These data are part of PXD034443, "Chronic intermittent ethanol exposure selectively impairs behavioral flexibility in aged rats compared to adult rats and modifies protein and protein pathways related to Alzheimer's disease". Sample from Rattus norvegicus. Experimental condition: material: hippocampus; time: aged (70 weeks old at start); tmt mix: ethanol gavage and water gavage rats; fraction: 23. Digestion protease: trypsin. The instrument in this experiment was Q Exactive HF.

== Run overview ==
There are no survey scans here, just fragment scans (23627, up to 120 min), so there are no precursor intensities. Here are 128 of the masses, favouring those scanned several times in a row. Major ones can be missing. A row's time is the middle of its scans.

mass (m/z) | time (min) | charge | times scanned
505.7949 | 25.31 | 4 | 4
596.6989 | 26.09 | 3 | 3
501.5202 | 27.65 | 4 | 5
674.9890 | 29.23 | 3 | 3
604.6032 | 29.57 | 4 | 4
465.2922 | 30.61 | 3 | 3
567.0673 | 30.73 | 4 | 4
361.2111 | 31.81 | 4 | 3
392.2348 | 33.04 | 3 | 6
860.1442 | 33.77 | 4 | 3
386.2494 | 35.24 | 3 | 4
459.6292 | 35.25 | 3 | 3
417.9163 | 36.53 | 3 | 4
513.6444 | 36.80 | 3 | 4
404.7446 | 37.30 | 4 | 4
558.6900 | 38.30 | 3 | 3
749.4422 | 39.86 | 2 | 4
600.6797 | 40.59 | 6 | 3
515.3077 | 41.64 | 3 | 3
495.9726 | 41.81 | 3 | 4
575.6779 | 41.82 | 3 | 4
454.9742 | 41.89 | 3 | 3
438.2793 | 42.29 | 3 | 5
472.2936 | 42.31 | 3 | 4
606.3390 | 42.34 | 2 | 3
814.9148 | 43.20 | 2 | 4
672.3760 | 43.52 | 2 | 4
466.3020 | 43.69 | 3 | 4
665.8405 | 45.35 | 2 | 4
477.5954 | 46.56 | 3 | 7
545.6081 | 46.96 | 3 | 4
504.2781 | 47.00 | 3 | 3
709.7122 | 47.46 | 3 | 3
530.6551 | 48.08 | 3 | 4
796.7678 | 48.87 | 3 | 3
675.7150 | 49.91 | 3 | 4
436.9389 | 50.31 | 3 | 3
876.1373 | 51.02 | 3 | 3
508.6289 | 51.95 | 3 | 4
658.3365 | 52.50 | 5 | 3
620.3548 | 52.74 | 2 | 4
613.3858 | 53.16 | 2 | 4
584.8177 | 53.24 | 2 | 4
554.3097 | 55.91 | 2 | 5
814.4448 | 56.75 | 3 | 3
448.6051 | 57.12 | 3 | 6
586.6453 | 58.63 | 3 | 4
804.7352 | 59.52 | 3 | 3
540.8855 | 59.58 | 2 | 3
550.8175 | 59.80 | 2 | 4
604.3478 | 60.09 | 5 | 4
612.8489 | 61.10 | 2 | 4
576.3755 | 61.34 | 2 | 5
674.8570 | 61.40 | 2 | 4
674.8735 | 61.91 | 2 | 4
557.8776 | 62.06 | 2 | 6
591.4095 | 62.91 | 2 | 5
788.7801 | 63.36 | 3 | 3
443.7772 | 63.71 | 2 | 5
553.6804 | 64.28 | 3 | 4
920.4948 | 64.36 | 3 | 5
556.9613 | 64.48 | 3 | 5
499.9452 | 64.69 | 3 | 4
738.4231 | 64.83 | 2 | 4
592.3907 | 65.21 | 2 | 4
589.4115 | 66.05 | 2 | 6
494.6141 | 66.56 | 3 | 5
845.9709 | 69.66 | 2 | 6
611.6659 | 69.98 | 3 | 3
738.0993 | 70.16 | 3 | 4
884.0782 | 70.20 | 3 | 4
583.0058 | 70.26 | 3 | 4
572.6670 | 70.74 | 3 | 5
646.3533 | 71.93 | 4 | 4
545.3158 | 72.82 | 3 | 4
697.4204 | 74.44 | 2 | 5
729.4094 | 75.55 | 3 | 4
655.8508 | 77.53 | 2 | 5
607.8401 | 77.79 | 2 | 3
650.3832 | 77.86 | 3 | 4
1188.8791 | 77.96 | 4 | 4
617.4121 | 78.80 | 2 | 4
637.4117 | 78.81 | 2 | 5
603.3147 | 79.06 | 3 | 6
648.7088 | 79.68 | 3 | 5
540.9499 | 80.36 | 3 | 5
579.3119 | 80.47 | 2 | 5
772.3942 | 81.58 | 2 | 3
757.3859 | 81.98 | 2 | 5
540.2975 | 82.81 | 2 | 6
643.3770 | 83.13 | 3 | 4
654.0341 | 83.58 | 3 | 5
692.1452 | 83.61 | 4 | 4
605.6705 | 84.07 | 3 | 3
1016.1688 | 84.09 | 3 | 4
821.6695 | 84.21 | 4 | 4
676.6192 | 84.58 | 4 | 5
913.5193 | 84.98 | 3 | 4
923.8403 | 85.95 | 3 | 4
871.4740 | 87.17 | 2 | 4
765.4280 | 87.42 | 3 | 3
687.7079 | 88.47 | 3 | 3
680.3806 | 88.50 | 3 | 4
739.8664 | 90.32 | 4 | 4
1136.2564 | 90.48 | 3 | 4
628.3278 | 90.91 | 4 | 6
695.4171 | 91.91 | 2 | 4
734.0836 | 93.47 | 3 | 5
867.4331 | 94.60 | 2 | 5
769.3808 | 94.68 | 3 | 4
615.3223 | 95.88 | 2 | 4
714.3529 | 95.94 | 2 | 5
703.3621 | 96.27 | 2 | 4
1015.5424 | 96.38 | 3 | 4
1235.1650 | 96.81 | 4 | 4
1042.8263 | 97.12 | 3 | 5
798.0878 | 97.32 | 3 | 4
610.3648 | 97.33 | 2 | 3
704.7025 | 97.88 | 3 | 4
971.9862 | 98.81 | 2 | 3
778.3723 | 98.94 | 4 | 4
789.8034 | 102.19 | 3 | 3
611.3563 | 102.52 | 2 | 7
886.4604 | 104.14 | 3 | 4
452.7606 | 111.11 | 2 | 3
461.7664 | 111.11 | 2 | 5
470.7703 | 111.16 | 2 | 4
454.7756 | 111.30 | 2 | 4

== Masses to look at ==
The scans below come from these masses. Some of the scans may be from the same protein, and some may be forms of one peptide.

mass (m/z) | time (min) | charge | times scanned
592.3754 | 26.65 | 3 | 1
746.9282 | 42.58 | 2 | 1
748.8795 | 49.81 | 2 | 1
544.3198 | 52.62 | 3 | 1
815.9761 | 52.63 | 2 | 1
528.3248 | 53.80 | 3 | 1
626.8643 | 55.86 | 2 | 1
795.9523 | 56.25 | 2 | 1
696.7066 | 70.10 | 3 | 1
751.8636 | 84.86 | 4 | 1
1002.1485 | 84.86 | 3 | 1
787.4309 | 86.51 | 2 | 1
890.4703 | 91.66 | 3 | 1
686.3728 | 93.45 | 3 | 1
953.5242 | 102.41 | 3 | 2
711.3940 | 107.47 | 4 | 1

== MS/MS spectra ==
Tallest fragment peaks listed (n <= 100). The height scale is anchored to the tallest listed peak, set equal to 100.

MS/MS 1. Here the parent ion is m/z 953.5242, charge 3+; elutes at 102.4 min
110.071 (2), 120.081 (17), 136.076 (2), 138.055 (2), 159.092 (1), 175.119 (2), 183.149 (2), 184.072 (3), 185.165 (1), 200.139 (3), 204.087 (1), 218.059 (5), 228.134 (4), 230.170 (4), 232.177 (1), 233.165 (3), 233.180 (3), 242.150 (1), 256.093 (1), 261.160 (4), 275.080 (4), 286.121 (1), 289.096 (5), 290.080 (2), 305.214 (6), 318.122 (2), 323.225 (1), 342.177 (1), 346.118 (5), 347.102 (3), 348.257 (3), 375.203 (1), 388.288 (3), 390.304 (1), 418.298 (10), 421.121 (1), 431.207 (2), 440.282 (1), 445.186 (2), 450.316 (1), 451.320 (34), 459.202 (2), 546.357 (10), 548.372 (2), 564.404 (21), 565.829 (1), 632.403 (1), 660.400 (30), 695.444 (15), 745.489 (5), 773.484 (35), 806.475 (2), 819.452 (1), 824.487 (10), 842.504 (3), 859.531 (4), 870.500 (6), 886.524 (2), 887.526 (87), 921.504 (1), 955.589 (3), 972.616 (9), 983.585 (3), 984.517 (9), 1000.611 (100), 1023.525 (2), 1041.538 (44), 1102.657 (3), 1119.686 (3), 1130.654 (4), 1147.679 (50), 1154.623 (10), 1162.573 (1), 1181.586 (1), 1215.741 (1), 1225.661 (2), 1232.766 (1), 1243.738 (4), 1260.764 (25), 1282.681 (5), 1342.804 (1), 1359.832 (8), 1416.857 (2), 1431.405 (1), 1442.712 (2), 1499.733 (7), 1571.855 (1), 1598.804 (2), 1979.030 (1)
Fragment matches: 1000.611 = b(6)+ | 887.526 = b(5)+ | 1147.679 = b(7)+ | 1041.538 = y(6)+ | 773.484 = b(4)+ | 451.320 = y(1)+ | 660.400 = b(3)+ | 1260.764 = b(8)+ | 564.404 = y(2)+ | 120.081 = Imm-F | 695.444 = y(3)+ | 546.357 = b(2)+ | 1154.623 = y(7)+ | 418.298 = b(1)+ | 824.487 = y(4)+ | 984.517 = y(5)+ | 972.616 = a(6)+ | 1359.832 = b(9)+ | 1499.733 = y(11)+ | 870.500 = b(5)-NH3+ | 305.214 = tag ion | 289.096 = int C(+57.02)GA | 745.489 = a(4)+ | 346.118 = int GC(+57.02)GA | 218.059 = int GC(+57.02) | 1282.681 = y(9)+ | 261.160 = int IF | 275.080 = int GC(+57.02)G | 859.531 = a(5)+ | 228.134 = int NL | 1130.654 = b(7)-NH3+ | 1243.738 = b(8)-NH3+ | 1119.686 = a(7)+ | 233.165 = int IF-CO | 200.139 = int NL-CO | 347.102 = int GC(+57.02)E | 983.585 = b(6)-NH3+ | 290.080 = int C(+57.02)E | 1598.804 = y(12)+ | 1416.857 = b(10)+ | 806.475 = y(4)-H2O+ | 1023.525 = y(6)-H2O+ | 1225.661 = y(8)+ | 1442.712 = y(10)+ | 1232.766 = a(8)+ | 342.177 = int NLN | 242.150 = int GAI | 390.304 = a(1)+ | 375.203 = int NIF | 421.121 = int C(+57.02)EM | 1342.804 = b(9)-NH3+ | 632.403 = a(3)+
Rank 1: (+304.21)-LQNLNIFLVGC(+57.02)GAIGC(+57.02)EMLK(+304.21)
How sure: high

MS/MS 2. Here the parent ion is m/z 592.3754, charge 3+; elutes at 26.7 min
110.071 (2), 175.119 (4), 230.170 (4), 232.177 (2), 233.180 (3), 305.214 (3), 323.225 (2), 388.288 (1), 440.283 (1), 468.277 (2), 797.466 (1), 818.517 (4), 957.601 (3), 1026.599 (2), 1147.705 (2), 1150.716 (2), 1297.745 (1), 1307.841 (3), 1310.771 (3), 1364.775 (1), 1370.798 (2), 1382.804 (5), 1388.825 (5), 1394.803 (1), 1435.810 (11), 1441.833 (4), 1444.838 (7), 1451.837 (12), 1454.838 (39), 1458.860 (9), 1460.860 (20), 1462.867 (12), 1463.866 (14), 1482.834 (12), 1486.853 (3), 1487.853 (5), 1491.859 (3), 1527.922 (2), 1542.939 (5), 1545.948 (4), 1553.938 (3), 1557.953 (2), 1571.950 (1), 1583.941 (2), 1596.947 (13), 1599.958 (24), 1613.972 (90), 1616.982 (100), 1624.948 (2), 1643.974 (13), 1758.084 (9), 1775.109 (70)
Fragment matches: 1775.109 = parent+ | 818.517 = y(4)+ | 175.119 = y(1)+ | 1307.841 = y(6)+ | 957.601 = b(3)+ | 305.214 = tag ion | 468.277 = b(1)+ | 440.283 = a(1)+
Rank 1: (+304.21)-YGK(+304.21)PNK(+304.21)R
How sure: fairly high

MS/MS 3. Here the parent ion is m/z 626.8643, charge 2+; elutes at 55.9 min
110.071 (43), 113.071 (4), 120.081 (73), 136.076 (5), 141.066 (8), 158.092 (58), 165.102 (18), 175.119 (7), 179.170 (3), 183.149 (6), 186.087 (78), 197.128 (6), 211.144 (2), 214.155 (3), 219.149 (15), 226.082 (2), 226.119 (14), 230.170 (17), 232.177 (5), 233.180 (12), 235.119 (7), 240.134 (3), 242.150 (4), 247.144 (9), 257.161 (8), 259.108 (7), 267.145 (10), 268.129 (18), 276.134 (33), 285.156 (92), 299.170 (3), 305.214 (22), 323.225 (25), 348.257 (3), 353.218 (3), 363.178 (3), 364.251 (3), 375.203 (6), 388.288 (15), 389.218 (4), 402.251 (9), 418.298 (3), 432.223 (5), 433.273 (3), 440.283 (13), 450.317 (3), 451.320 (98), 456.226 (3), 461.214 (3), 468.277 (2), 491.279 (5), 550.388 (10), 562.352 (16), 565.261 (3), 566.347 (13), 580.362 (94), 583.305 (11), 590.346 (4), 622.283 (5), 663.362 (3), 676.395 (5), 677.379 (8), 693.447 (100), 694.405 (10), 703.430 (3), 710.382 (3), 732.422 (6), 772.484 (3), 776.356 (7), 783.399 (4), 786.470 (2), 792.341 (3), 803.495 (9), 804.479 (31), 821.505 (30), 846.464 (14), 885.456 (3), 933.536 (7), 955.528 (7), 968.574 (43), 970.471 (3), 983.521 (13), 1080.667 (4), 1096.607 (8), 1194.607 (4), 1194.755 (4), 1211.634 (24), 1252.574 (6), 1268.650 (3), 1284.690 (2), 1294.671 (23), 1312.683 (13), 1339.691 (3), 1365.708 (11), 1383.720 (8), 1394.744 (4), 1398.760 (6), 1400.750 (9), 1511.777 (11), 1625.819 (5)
Fragment matches: 693.447 = y(3)+ | 451.320 = y(1)+ | 580.362 = y(2)+ | 285.156 = b(3)+ | 186.087 = b(2)+ | 120.081 = Imm-F | 158.092 = a(2)+ | 968.574 = y(5)+ | 276.134 = int FQ | 804.479 = y(4)-NH3+ | 821.505 = y(4)+ | 305.214 = tag ion | 268.129 = b(3)-NH3+ | 562.352 = y(2)-H2O+ | 219.149 = int VF-CO | 267.145 = b(3)-H2O+ | 803.495 = y(4)-H2O+ | 402.251 = y(4)-H2O++ | 247.144 = int VF | 257.161 = a(3)+ | 375.203 = int VFQ | 432.223 = b(4)+ | 389.218 = int FQL | 242.150 = int QL | 214.155 = int QL-CO
Rank 1: NAVFQLEK(+304.21)
How sure: high

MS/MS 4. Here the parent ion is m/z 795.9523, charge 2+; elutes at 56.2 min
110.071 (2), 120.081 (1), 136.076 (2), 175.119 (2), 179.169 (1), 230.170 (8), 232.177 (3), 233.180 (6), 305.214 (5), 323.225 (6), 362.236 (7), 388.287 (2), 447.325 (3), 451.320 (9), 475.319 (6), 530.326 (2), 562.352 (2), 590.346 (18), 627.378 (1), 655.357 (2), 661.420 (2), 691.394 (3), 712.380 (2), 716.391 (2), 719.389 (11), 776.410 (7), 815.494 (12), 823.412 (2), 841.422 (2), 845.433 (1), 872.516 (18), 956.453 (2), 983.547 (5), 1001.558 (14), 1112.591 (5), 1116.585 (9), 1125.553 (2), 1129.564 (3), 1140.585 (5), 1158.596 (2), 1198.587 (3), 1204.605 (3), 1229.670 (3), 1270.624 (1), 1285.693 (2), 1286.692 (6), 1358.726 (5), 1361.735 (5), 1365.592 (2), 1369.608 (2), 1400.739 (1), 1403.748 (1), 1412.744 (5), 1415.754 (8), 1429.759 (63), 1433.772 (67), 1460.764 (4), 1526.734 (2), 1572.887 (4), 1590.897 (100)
Fragment matches: 1590.897 = parent+ | 872.516 = y(6)+ | 590.346 = b(3)+ | 1001.558 = y(7)+ | 815.494 = y(5)+ | 719.389 = b(4)+ | 1116.585 = y(8)+ | 451.320 = y(1)+ | 362.236 = b(1)+ | 776.410 = b(5)+ | 475.319 = b(2)+ | 305.214 = tag ion | 1140.585 = b(9)+ | 983.547 = y(7)-H2O+ | 1112.591 = a(9)+ | 447.325 = a(2)+ | 1229.670 = y(9)+ | 691.394 = a(4)+ | 562.352 = a(3)+
Rank 1: (+304.21)-GIDEGPD(-18.01)GLK(+304.21)
How sure: fairly high

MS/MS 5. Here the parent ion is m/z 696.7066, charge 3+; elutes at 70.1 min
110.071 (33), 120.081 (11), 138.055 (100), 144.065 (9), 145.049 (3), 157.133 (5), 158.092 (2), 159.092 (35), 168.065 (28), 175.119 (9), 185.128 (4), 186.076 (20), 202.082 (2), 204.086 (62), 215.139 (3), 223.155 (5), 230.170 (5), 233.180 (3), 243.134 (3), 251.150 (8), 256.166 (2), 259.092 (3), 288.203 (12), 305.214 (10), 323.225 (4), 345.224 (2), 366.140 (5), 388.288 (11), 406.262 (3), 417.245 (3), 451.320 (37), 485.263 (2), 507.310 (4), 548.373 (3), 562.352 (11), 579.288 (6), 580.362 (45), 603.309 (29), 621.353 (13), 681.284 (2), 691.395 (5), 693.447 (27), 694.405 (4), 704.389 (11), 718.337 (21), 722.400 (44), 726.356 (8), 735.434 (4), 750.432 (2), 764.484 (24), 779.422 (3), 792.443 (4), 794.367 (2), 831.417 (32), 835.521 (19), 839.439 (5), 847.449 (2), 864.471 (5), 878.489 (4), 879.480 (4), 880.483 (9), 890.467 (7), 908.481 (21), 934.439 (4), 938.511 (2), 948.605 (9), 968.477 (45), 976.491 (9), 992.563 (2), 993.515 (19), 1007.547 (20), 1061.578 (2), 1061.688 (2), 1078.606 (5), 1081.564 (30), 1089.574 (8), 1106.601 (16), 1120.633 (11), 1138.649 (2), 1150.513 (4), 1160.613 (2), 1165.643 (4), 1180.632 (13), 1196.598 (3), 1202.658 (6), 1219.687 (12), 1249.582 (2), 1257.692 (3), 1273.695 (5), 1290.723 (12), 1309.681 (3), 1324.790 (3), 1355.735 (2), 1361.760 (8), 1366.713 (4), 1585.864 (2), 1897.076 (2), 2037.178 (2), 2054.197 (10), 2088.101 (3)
Fragment matches: 968.477 = y(8)+ | 722.400 = b(4)+ | 159.092 = Imm-W | 110.071 = Imm-H | 831.417 = y(7)+ | 1081.564 = y(9)+ | 603.309 = y(5)+ | 718.337 = y(6)+ | 908.481 = b(5)+ | 1007.547 = b(6)+ | 621.353 = b(3)+ | 1180.632 = y(10)+ | 288.203 = y(2)+ | 1120.633 = b(7)+ | 704.389 = b(4)-H2O+ | 305.214 = tag ion | 175.119 = y(1)+ | 880.483 = a(5)+ | 890.467 = b(5)-H2O+ | 1366.713 = y(11)+ | 694.405 = a(4)+ | 507.310 = b(2)+ | 406.262 = b(1)+ | 2088.101 = parent+ | 1257.692 = b(8)+ | 417.245 = y(3)+ | 158.092 = y(1)-NH3+
Rank 1: (+304.21)-TTNTWVLHLDGEELR
How sure: high

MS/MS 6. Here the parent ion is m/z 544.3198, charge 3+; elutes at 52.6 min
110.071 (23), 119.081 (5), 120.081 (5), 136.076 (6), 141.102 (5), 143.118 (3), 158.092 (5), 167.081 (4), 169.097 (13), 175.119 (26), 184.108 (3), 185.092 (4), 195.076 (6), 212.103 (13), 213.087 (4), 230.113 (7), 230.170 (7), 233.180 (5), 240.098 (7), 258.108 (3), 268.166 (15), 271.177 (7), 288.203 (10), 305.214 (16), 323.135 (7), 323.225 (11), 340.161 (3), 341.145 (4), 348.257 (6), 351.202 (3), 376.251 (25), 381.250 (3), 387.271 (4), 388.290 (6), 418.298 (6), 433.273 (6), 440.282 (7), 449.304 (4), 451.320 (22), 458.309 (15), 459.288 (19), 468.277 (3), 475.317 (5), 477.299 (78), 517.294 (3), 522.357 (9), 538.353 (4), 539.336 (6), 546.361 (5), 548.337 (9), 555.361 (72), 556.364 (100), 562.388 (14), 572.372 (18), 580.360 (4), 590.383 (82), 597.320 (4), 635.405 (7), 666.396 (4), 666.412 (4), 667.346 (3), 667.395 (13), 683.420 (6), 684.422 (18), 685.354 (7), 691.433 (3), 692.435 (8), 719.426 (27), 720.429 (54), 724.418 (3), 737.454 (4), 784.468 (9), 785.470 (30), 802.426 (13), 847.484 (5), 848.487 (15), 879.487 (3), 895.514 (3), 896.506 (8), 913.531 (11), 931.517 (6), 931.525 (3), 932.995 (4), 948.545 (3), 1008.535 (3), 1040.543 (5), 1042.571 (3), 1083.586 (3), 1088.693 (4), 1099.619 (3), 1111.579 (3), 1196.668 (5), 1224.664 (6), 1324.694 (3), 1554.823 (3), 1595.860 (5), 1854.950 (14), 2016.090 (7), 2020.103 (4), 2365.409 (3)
Fragment matches: 590.383 = b(3)+ | 477.299 = b(2)+ | 555.361 = y(5)+ | 719.426 = b(4)+ | 175.119 = y(1)+ | 376.251 = b(1)+ | 459.288 = b(2)-H2O+ | 572.372 = b(3)-H2O+ | 305.214 = tag ion | 268.166 = int PAV | 458.309 = y(4)+ | 562.388 = a(3)+ | 169.097 = int PA | 212.103 = int QT-H2O | 288.203 = y(2)+ | 784.468 = y(7)+ | 230.113 = int QT | 271.177 = y(2)-NH3+ | 240.098 = int EQ-H2O | 348.257 = a(1)+ | 683.420 = y(6)+ | 141.102 = int PA-CO | 847.484 = b(5)+ | 158.092 = y(1)-NH3+ | 666.396 = y(6)-NH3+ | 387.271 = y(3)+ | 449.304 = a(2)+ | 691.433 = a(4)+ | 258.108 = int EQ | 381.250 = int PAVL
Rank 1: (+304.21)-ATLEQTQPAVLR
How sure: high

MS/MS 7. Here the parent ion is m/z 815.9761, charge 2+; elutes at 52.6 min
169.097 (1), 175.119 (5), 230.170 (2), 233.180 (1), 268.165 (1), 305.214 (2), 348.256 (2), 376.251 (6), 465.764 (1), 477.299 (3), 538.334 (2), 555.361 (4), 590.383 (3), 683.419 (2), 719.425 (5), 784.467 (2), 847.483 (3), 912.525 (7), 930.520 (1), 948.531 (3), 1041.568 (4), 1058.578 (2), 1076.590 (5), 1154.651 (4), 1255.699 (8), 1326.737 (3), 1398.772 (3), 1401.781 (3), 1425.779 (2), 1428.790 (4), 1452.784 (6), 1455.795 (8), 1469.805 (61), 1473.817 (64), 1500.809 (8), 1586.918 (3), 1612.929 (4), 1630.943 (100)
The same neutral mass as scan 6, in a different charge state and at about the same time. The peaks in common include scan 6's b(2)+, b(3)+, b(4)+, b(5)+, y(1)+, y(5)+, y(6)+ and y(7)+.
Fragment matches: 1630.943 = parent+ | 1255.699 = y(11)+ | 912.525 = y(8)+ | 376.251 = b(1)+ | 1076.590 = b(7)+ | 175.119 = y(1)+ | 719.425 = b(4)+ | 1041.568 = y(9)+ | 555.361 = y(5)+ | 1154.651 = y(10)+ | 847.483 = b(5)+ | 590.383 = b(3)+ | 477.299 = b(2)+ | 948.531 = b(6)+ | 784.467 = y(7)+ | 538.334 = y(5)-NH3+ | 683.419 = y(6)+ | 348.256 = a(1)+ | 305.214 = tag ion | 1058.578 = b(7)-H2O+ | 268.165 = int PAV | 930.520 = b(6)-H2O+
Rank 1: (+304.21)-ATLEQTQPAVLR
How sure: high

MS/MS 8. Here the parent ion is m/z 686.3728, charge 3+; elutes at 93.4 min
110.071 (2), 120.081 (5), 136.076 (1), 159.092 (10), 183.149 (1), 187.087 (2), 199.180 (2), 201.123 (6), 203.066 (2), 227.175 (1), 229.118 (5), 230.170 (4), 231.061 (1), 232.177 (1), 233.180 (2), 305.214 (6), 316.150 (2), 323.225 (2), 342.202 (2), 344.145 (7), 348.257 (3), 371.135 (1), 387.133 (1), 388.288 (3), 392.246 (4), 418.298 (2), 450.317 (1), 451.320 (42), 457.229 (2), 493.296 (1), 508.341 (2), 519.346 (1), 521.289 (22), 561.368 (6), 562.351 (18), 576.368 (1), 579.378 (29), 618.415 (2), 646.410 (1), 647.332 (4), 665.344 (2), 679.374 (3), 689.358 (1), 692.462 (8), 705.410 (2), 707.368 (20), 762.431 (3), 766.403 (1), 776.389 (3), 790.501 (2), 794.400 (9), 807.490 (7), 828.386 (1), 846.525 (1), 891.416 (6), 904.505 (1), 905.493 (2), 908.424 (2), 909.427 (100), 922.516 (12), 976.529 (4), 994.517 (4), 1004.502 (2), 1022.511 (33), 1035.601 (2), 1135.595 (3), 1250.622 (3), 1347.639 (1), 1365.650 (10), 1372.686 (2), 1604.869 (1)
Fragment matches: 909.427 = b(5)+ | 451.320 = y(1)+ | 1022.511 = b(6)+ | 579.378 = y(2)+ | 521.289 = b(2)+ | 707.368 = b(3)+ | 562.351 = y(2)-NH3+ | 922.516 = y(5)+ | 1365.650 = b(9)+ | 159.092 = Imm-W | 794.400 = b(4)+ | 692.462 = y(3)+ | 807.490 = y(4)+ | 344.145 = int LN(+0.98)D | 305.214 = tag ion | 891.416 = b(5)-H2O+ | 201.123 = int DL-CO | 561.368 = y(2)-H2O+ | 229.118 = int DL | 994.517 = a(6)+ | 392.246 = b(1)+ | 1135.595 = b(7)+ | 679.374 = a(3)+ | 776.389 = b(4)-H2O+ | 1250.622 = b(8)+ | 203.066 = int SD | 1035.601 = y(6)+ | 905.493 = y(5)-NH3+ | 199.180 = int LL-CO | 342.202 = int DLL | 457.229 = int DLLN(+0.98) | 316.150 = int SDL | 1004.502 = b(6)-H2O+ | 689.358 = b(3)-H2O+ | 1347.639 = b(9)-H2O+ | 227.175 = int LL | 493.296 = a(2)+ | 231.061 = int N(+0.98)D | 904.505 = y(5)-H2O+ | 766.403 = a(4)+
Rank 1: (+304.21)-SEWSDLLN(+0.98)DLQK(+304.21)
How sure: high

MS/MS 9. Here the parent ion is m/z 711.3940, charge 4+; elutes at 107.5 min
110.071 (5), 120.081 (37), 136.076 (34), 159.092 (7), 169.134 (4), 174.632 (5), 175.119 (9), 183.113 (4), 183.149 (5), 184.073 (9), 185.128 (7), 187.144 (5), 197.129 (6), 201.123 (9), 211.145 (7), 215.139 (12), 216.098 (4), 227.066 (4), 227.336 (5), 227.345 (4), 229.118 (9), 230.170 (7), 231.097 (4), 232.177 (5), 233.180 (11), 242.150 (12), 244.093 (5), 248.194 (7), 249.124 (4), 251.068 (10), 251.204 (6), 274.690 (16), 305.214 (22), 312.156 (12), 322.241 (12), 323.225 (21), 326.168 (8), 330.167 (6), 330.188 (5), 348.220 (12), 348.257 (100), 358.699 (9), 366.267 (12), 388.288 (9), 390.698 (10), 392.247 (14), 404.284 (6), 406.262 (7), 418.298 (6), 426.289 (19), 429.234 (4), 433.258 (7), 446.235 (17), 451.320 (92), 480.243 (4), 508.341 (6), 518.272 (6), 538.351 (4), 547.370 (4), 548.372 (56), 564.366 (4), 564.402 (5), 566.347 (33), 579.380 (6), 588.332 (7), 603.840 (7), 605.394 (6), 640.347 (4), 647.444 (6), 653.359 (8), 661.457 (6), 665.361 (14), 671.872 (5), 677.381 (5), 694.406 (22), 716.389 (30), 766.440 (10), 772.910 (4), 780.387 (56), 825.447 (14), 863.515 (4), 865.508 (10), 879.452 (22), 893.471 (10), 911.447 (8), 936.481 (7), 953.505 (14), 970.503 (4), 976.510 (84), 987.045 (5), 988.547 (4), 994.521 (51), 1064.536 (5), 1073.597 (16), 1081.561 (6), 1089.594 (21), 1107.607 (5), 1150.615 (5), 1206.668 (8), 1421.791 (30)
Fragment matches: 451.320 = y(1)+ | 976.510 = b(6)-H2O+ | 780.387 = b(4)+ | 994.521 = b(6)+ | 566.347 = y(2)+ | 1421.791 = parent++ | 305.214 = tag ion | 694.406 = y(3)+ | 953.505 = y(5)+ | 665.361 = b(3)+ | 825.447 = y(4)+ | 312.156 = int DIT-H2O | 893.471 = b(5)+ | 1206.668 = b(8)+ | 406.262 = b(1)+ | 936.481 = y(5)-NH3+ | 1081.561 = y(6)+ | 330.167 = int DIT | 1064.536 = y(6)-NH3+ | 1107.607 = b(7)+ | 677.381 = y(3)-NH3+ | 429.234 = int VVET
Rank 1: (+304.21)-TMQDITLVVETLLQQMQDK(+304.21)
How sure: high

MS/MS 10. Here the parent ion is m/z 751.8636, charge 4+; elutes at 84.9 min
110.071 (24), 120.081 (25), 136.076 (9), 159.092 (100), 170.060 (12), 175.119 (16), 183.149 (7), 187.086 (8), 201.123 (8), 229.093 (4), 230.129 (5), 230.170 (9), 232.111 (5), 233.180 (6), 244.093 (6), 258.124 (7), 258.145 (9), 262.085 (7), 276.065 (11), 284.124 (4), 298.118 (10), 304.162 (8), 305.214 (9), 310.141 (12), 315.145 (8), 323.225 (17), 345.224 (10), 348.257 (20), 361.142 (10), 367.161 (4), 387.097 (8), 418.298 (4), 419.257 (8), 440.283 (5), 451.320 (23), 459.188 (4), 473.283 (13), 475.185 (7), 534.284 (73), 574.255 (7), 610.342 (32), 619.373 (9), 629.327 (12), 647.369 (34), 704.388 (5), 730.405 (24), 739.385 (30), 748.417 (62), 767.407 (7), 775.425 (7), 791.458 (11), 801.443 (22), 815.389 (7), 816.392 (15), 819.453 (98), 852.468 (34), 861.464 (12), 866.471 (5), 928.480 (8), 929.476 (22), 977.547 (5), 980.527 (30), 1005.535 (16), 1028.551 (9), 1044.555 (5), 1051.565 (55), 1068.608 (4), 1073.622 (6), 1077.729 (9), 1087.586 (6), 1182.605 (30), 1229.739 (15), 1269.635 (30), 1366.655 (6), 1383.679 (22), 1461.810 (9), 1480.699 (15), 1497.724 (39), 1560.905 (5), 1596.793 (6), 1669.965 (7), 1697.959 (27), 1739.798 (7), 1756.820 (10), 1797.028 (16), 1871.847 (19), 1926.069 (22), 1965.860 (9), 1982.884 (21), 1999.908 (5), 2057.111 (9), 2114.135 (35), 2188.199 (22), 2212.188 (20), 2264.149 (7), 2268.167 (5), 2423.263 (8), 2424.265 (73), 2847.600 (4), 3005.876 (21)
Fragment matches: 159.092 = Imm-W | 819.453 = b(5)+ | 534.284 = b(2)+ | 748.417 = b(4)+ | 1051.565 = y(9)+ | 1497.724 = y(13)+ | 647.369 = b(3)+ | 852.468 = y(7)+ | 610.342 = y(5)+ | 739.385 = y(6)+ | 1182.605 = y(10)+ | 980.527 = y(8)+ | 1269.635 = y(11)+ | 110.071 = Imm-H | 730.405 = b(4)-H2O+ | 1383.679 = y(12)+ | 801.443 = b(5)-H2O+ | 1982.884 = y(17)-NH3+ | 1871.847 = y(16)+ | 1005.535 = b(6)+ | 175.119 = y(1)+ | 1480.699 = y(13)-NH3+ | 473.283 = y(4)+ | 791.458 = a(5)+ | 276.065 = int DC(+57.02) | 345.224 = y(3)+ | 1756.820 = y(15)+ | 619.373 = a(3)+ | 305.214 = tag ion | 419.257 = b(1)+ | 315.145 = int WQ | 1739.798 = y(15)-NH3+ | 258.124 = int AW | 1596.793 = y(14)+ | 244.093 = int QD | 1366.655 = y(12)-NH3+ | 1999.908 = y(17)+ | 230.129 = int AW-CO | 229.093 = int NN
Rank 1: (+304.21)-NDITAWQDC(+57.02)VNNSMAQLEHQAVR
How sure: high

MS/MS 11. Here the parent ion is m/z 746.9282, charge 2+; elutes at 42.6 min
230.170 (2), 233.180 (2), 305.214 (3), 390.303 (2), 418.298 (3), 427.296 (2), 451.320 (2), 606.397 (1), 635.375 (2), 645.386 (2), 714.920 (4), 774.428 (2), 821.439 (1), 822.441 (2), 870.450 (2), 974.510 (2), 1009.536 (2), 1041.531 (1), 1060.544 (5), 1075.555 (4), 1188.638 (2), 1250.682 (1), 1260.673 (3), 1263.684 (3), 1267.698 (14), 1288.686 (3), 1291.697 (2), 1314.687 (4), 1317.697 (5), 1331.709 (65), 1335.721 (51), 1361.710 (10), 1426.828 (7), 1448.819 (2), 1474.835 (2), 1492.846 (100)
Fragment matches: 1492.846 = parent+ | 1075.555 = y(7)+ | 418.298 = b(1)+ | 305.214 = tag ion | 974.510 = y(6)+ | 390.303 = a(1)+ | 451.320 = y(1)+ | 870.450 = b(5)+ | 774.428 = y(4)+
Rank 1: (+304.21)-ITAEEATK(+304.21) with a sodium ion in place of a proton (+21.982 Da) (unlocalised)
How sure: low

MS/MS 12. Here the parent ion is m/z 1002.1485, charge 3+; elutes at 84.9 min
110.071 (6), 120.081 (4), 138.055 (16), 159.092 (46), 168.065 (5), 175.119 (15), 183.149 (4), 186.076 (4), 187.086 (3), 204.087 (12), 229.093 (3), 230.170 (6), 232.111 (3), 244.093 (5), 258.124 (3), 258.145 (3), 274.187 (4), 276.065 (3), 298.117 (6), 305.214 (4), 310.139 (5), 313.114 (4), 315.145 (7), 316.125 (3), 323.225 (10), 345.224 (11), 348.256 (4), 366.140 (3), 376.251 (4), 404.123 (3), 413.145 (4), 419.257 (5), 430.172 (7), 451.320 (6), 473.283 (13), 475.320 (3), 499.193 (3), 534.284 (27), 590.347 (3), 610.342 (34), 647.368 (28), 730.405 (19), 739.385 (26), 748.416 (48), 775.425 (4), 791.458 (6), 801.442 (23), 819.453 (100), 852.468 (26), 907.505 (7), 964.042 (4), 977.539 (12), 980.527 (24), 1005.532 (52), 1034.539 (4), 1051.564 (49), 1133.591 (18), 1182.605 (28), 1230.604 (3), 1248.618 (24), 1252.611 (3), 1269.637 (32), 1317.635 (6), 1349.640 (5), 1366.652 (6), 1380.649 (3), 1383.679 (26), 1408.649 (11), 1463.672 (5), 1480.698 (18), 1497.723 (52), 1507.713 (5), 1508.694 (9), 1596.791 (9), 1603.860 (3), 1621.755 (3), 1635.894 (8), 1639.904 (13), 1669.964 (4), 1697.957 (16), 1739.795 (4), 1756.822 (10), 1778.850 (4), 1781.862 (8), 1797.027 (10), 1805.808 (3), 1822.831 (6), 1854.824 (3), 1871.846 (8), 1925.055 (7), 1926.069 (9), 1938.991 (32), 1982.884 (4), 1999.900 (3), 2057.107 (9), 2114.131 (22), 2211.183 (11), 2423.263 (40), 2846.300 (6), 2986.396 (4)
The same neutral mass as scan 10, in a different charge state and at about the same time. The peaks in common include scan 10's y(10)+, y(11)+, y(12)+, y(13)+, y(14)+, y(15)+, y(16)+ and y(17)+.
Fragment matches: 819.453 = b(5)+ | 1005.532 = b(6)+ | 1497.723 = y(13)+ | 1051.564 = y(9)+ | 748.416 = b(4)+ | 159.092 = Imm-W | 610.342 = y(5)+ | 1269.637 = y(11)+ | 1182.605 = y(10)+ | 647.368 = b(3)+ | 534.284 = b(2)+ | 739.385 = y(6)+ | 852.468 = y(7)+ | 1383.679 = y(12)+ | 980.527 = y(8)+ | 1248.618 = b(8)+ | 801.442 = b(5)-H2O+ | 730.405 = b(4)-H2O+ | 1133.591 = b(7)+ | 1480.698 = y(13)-NH3+ | 175.119 = y(1)+ | 473.283 = y(4)+ | 977.539 = a(6)+ | 1408.649 = b(9)+ | 345.224 = y(3)+ | 1756.822 = y(15)+ | 1596.791 = y(14)+ | 1871.846 = y(16)+ | 315.145 = int WQ | 430.172 = int WQD | 110.071 = Imm-H | 1366.652 = y(12)-NH3+ | 791.458 = a(5)+ | 298.117 = int NNS-H2O | 1822.831 = b(13)+ | 244.093 = int QD | 1507.713 = b(10)+ | 419.257 = b(1)+ | 305.214 = tag ion | 1982.884 = y(17)-NH3+ | 274.187 = y(2)+ | 1739.795 = y(15)-NH3+ | 1034.539 = y(9)-NH3+ | 276.065 = int DC(+57.02) | 229.093 = int NN | 1230.604 = b(8)-H2O+ | 404.123 = int QDC(+57.02) | 316.125 = int NNS | 258.124 = int AW | 1805.808 = b(13)-NH3+ | 1380.649 = a(9)+ | 1999.900 = y(17)+ | 1854.824 = y(16)-NH3+ | 1621.755 = b(11)+ | 1252.611 = y(11)-NH3+
Rank 1: (+304.21)-NDITAWQDC(+57.02)VNNSMAQLEHQAVR
How sure: high

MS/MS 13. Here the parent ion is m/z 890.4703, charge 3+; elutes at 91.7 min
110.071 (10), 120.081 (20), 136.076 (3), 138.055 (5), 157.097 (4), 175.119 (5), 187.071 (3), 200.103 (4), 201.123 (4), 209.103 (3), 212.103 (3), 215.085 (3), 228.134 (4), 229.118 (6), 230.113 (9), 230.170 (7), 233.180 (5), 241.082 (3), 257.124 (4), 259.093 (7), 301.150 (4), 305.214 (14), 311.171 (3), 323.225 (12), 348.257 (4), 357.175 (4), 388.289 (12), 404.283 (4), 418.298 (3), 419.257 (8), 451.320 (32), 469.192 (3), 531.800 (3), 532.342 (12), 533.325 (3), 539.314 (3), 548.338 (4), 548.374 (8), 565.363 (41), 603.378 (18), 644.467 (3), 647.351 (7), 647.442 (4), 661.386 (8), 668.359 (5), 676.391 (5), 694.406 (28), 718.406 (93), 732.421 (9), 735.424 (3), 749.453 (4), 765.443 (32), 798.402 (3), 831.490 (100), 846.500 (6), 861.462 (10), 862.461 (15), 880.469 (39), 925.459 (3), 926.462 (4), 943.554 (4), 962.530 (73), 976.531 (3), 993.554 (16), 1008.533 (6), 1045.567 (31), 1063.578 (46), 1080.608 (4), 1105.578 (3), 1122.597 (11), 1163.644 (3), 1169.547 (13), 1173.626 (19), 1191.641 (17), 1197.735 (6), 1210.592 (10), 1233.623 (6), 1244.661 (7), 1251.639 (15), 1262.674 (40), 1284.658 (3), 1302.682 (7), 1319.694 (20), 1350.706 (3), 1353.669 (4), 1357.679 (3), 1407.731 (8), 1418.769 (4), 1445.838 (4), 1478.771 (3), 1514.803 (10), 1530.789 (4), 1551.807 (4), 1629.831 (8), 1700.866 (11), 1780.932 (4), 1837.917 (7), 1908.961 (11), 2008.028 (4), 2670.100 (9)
Fragment matches: 831.490 = b(5)+ | 718.406 = b(4)+ | 962.530 = b(6)+ | 1063.578 = b(7)+ | 565.363 = y(2)+ | 1262.674 = b(9)+ | 880.469 = y(5)+ | 451.320 = y(1)+ | 765.443 = y(4)+ | 1045.567 = b(7)-H2O+ | 694.406 = y(3)+ | 1319.694 = b(10)+ | 1173.626 = b(8)-H2O+ | 603.378 = b(3)+ | 1191.641 = b(8)+ | 993.554 = y(6)+ | 862.461 = y(5)-H2O+ | 1251.639 = y(8)+ | 305.214 = tag ion | 532.342 = b(2)+ | 1122.597 = y(7)+ | 230.113 = int TQ | 419.257 = b(1)+ | 1407.731 = y(10)+ | 259.093 = int EE | 1244.661 = b(9)-H2O+ | 1233.623 = y(8)-H2O+ | 229.118 = int DL | 676.391 = y(3)-H2O+ | 548.338 = y(2)-NH3+ | 1418.769 = b(11)+ | 301.150 = int TQA | 200.103 = int QA | 201.123 = int DL-CO | 157.097 = int GV | 228.134 = int AGV | 357.175 = int AGVE | 1530.789 = b(12)-NH3+ | 257.124 = int QAG | 1478.771 = y(11)+ | 241.082 = int EE-H2O | 1105.578 = y(7)-NH3+ | 976.531 = y(6)-NH3+ | 212.103 = int TQ-H2O | 187.071 = int AD | 1350.706 = y(9)+ | 1163.644 = a(8)+
Rank 1: (+304.21)-NIADLMTQAGVEELDAENK(+304.21)
How sure: high

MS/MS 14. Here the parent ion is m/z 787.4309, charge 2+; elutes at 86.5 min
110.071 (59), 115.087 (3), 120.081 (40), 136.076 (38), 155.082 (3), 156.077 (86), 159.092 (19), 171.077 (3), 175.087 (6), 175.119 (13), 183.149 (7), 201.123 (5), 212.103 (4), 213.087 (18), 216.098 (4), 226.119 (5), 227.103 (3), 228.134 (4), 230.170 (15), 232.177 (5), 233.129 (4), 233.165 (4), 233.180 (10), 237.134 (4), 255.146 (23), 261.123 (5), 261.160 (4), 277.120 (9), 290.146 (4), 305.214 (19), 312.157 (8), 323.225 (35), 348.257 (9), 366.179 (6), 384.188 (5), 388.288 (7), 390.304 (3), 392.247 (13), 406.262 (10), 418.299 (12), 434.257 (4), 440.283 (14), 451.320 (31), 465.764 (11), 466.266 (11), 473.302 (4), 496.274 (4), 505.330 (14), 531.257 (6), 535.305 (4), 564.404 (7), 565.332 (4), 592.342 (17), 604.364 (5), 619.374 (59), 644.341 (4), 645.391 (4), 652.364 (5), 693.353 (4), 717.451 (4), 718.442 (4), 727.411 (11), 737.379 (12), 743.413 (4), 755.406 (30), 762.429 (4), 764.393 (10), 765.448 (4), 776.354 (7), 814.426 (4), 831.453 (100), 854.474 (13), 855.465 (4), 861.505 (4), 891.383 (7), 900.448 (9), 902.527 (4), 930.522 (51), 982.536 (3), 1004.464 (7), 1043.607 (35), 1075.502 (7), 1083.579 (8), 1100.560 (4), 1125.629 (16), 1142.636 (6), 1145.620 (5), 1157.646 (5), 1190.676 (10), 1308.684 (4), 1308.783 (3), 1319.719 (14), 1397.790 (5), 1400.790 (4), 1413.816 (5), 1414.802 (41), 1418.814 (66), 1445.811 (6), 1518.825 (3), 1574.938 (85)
Fragment matches: 831.453 = b(5)+ | 156.077 = y(1)+ | 619.374 = b(3)+ | 110.071 = Imm-H | 930.522 = b(6)+ | 120.081 = Imm-F | 1043.607 = b(7)+ | 255.146 = y(2)+ | 305.214 = tag ion | 1319.719 = b(9)+ | 505.330 = b(2)+ | 392.247 = b(1)+ | 1190.676 = b(8)+ | 312.157 = int PDV | 531.257 = y(4)+ | 366.179 = y(3)-H2O+ | 384.188 = y(3)+ | 644.341 = y(5)+ | 902.527 = a(6)+ | 237.134 = y(2)-H2O+ | 814.426 = b(5)-NH3+ | 743.413 = y(6)+
Rank 1: (+304.21)-SINPDVLFEVH
How sure: high

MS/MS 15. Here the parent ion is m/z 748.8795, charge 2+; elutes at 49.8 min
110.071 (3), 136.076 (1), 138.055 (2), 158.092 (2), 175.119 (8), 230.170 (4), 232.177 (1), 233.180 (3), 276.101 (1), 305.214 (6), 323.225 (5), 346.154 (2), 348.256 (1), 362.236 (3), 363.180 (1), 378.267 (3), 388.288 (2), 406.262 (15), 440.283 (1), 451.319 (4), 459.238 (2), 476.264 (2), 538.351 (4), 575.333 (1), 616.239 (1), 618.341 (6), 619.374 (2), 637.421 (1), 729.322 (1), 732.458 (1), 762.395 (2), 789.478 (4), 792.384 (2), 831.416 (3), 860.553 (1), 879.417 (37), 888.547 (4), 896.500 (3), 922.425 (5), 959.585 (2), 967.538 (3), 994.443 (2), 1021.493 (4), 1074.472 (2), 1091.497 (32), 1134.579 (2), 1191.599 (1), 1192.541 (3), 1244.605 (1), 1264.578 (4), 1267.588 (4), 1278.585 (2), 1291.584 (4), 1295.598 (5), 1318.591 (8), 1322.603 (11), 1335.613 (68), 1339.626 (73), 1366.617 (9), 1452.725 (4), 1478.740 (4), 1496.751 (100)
Fragment matches: 1496.751 = parent+ | 879.417 = y(8)+ | 1091.497 = y(10)+ | 406.262 = b(1)+ | 175.119 = y(1)+ | 305.214 = tag ion | 618.341 = b(3)+ | 922.425 = b(6)+ | 1021.493 = b(7)+ | 378.267 = a(1)+ | 1134.579 = b(8)+ | 792.384 = y(7)+ | 1074.472 = y(10)-NH3+ | 994.443 = y(9)+ | 762.395 = b(5)+ | 476.264 = y(4)+ | 346.154 = y(3)-NH3+ | 459.238 = y(4)-NH3+ | 158.092 = y(1)-NH3+ | 1191.599 = b(9)+ | 616.239 = int PDSGC(+57.02)V | 575.333 = y(5)+ | 363.180 = y(3)+
Rank 1: (+304.21)-TPDSGC(+57.02)VLGMR
How sure: high

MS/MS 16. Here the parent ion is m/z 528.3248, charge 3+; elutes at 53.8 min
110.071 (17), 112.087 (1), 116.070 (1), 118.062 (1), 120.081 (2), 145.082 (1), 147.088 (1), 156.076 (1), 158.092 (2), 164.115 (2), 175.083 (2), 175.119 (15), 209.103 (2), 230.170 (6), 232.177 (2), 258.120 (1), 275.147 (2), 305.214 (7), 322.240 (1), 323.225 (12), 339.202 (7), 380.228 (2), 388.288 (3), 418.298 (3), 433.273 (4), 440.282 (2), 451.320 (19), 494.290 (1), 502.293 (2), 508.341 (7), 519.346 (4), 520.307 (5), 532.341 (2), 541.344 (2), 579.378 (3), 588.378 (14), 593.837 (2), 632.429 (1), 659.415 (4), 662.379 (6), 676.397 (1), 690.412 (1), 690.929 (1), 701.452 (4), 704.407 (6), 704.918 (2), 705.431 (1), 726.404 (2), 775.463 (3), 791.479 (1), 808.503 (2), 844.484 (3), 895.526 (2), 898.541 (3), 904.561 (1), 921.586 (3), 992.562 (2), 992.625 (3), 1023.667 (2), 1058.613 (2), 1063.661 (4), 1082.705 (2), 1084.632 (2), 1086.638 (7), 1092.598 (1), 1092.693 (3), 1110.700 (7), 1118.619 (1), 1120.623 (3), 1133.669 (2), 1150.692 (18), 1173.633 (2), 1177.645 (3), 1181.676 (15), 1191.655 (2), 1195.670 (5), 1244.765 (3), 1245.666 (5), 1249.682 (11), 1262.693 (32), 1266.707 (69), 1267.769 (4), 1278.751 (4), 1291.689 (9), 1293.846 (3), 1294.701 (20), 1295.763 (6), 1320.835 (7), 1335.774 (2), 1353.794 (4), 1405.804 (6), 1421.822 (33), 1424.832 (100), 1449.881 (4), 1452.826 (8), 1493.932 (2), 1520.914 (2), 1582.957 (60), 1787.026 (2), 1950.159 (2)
Fragment matches: 1582.957 = parent+ | 1150.692 = y(8)+ | 175.119 = y(1)+ | 305.214 = tag ion | 662.379 = b(4)+ | 520.307 = b(2)+ | 1063.661 = y(7)+ | 433.273 = b(1)+ | 992.625 = y(6)+ | 921.586 = y(5)+ | 532.341 = y(7)++ | 1133.669 = y(8)-NH3+ | 704.918 = b(8)++ | 158.092 = y(1)-NH3+ | 502.293 = b(2)-H2O+ | 904.561 = y(5)-NH3+ | 112.087 = Imm-R-NH3
Rank 1: (+304.21)-QSAAGTK(+304.21)RR
How sure: fairly high

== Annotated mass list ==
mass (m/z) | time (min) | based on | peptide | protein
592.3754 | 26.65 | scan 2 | (+304.21)-YGK(+304.21)PNK(+304.21)R | Hdgfl2 (or a close relative)
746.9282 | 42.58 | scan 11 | (+304.21)-ITAEEATK(+304.21) with a sodium ion in place of a proton (+21.982 Da) (unlocalised) (only a guess) | a variant or close relative of Pfkm, if the peptide is right
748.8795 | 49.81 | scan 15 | (+304.21)-TPDSGC(+57.02)VLGMR | Pfkm
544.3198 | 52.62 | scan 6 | (+304.21)-ATLEQTQPAVLR | Cacna1b
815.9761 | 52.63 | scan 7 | (+304.21)-ATLEQTQPAVLR | Cacna1b
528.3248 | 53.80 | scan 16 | (+304.21)-QSAAGTK(+304.21)RR | Pfkm
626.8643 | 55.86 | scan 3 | NAVFQLEK(+304.21) | Uba6
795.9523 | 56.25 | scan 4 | (+304.21)-GIDEGPD(-18.01)GLK(+304.21) | Gpd1l
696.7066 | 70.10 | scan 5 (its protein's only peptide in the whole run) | (+304.21)-TTNTWVLHLDGEELR | Faim (rests on one peptide)
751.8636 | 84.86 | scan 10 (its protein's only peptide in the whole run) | (+304.21)-NDITAWQDC(+57.02)VNNSMAQLEHQAVR | Bcas2 (rests on one peptide)
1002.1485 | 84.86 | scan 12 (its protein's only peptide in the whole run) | (+304.21)-NDITAWQDC(+57.02)VNNSMAQLEHQAVR | Bcas2 (rests on one peptide)
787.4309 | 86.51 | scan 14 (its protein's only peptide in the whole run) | (+304.21)-SINPDVLFEVH | Uba5 (rests on one peptide)
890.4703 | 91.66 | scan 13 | (+304.21)-NIADLMTQAGVEELDAENK(+304.21) | Hsbp1
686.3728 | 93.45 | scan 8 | (+304.21)-SEWSDLLN(+0.98)DLQK(+304.21) | Pfkm
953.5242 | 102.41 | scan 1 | (+304.21)-LQNLNIFLVGC(+57.02)GAIGC(+57.02)EMLK(+304.21) | Uba6
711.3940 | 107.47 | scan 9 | (+304.21)-TMQDITLVVETLLQQMQDK(+304.21) | Hsbp1

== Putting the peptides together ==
- Scans 1 and 3: 2 peptides of Ubiquitin-like modifier activating enzyme 6 (Uba6, A0ABK0LTY5). These scans cover residues 722-741 and 1087-1094 of its 1317 residues.
- Scans 8, 15 and 16: 3 peptides of ATP-dependent 6-phosphofructokinase, muscle type (Pfkm, P47858). These scans cover residues 130-141, 558-566 and 704-714 of its 780 residues. Scan 11 may belong here too.
- Scans 9 and 13: 2 peptides of Heat shock factor-binding protein 1 (Hsbp1, Q8K3X8). These scans cover residues 8-26 and 51-69 of its 76 residues.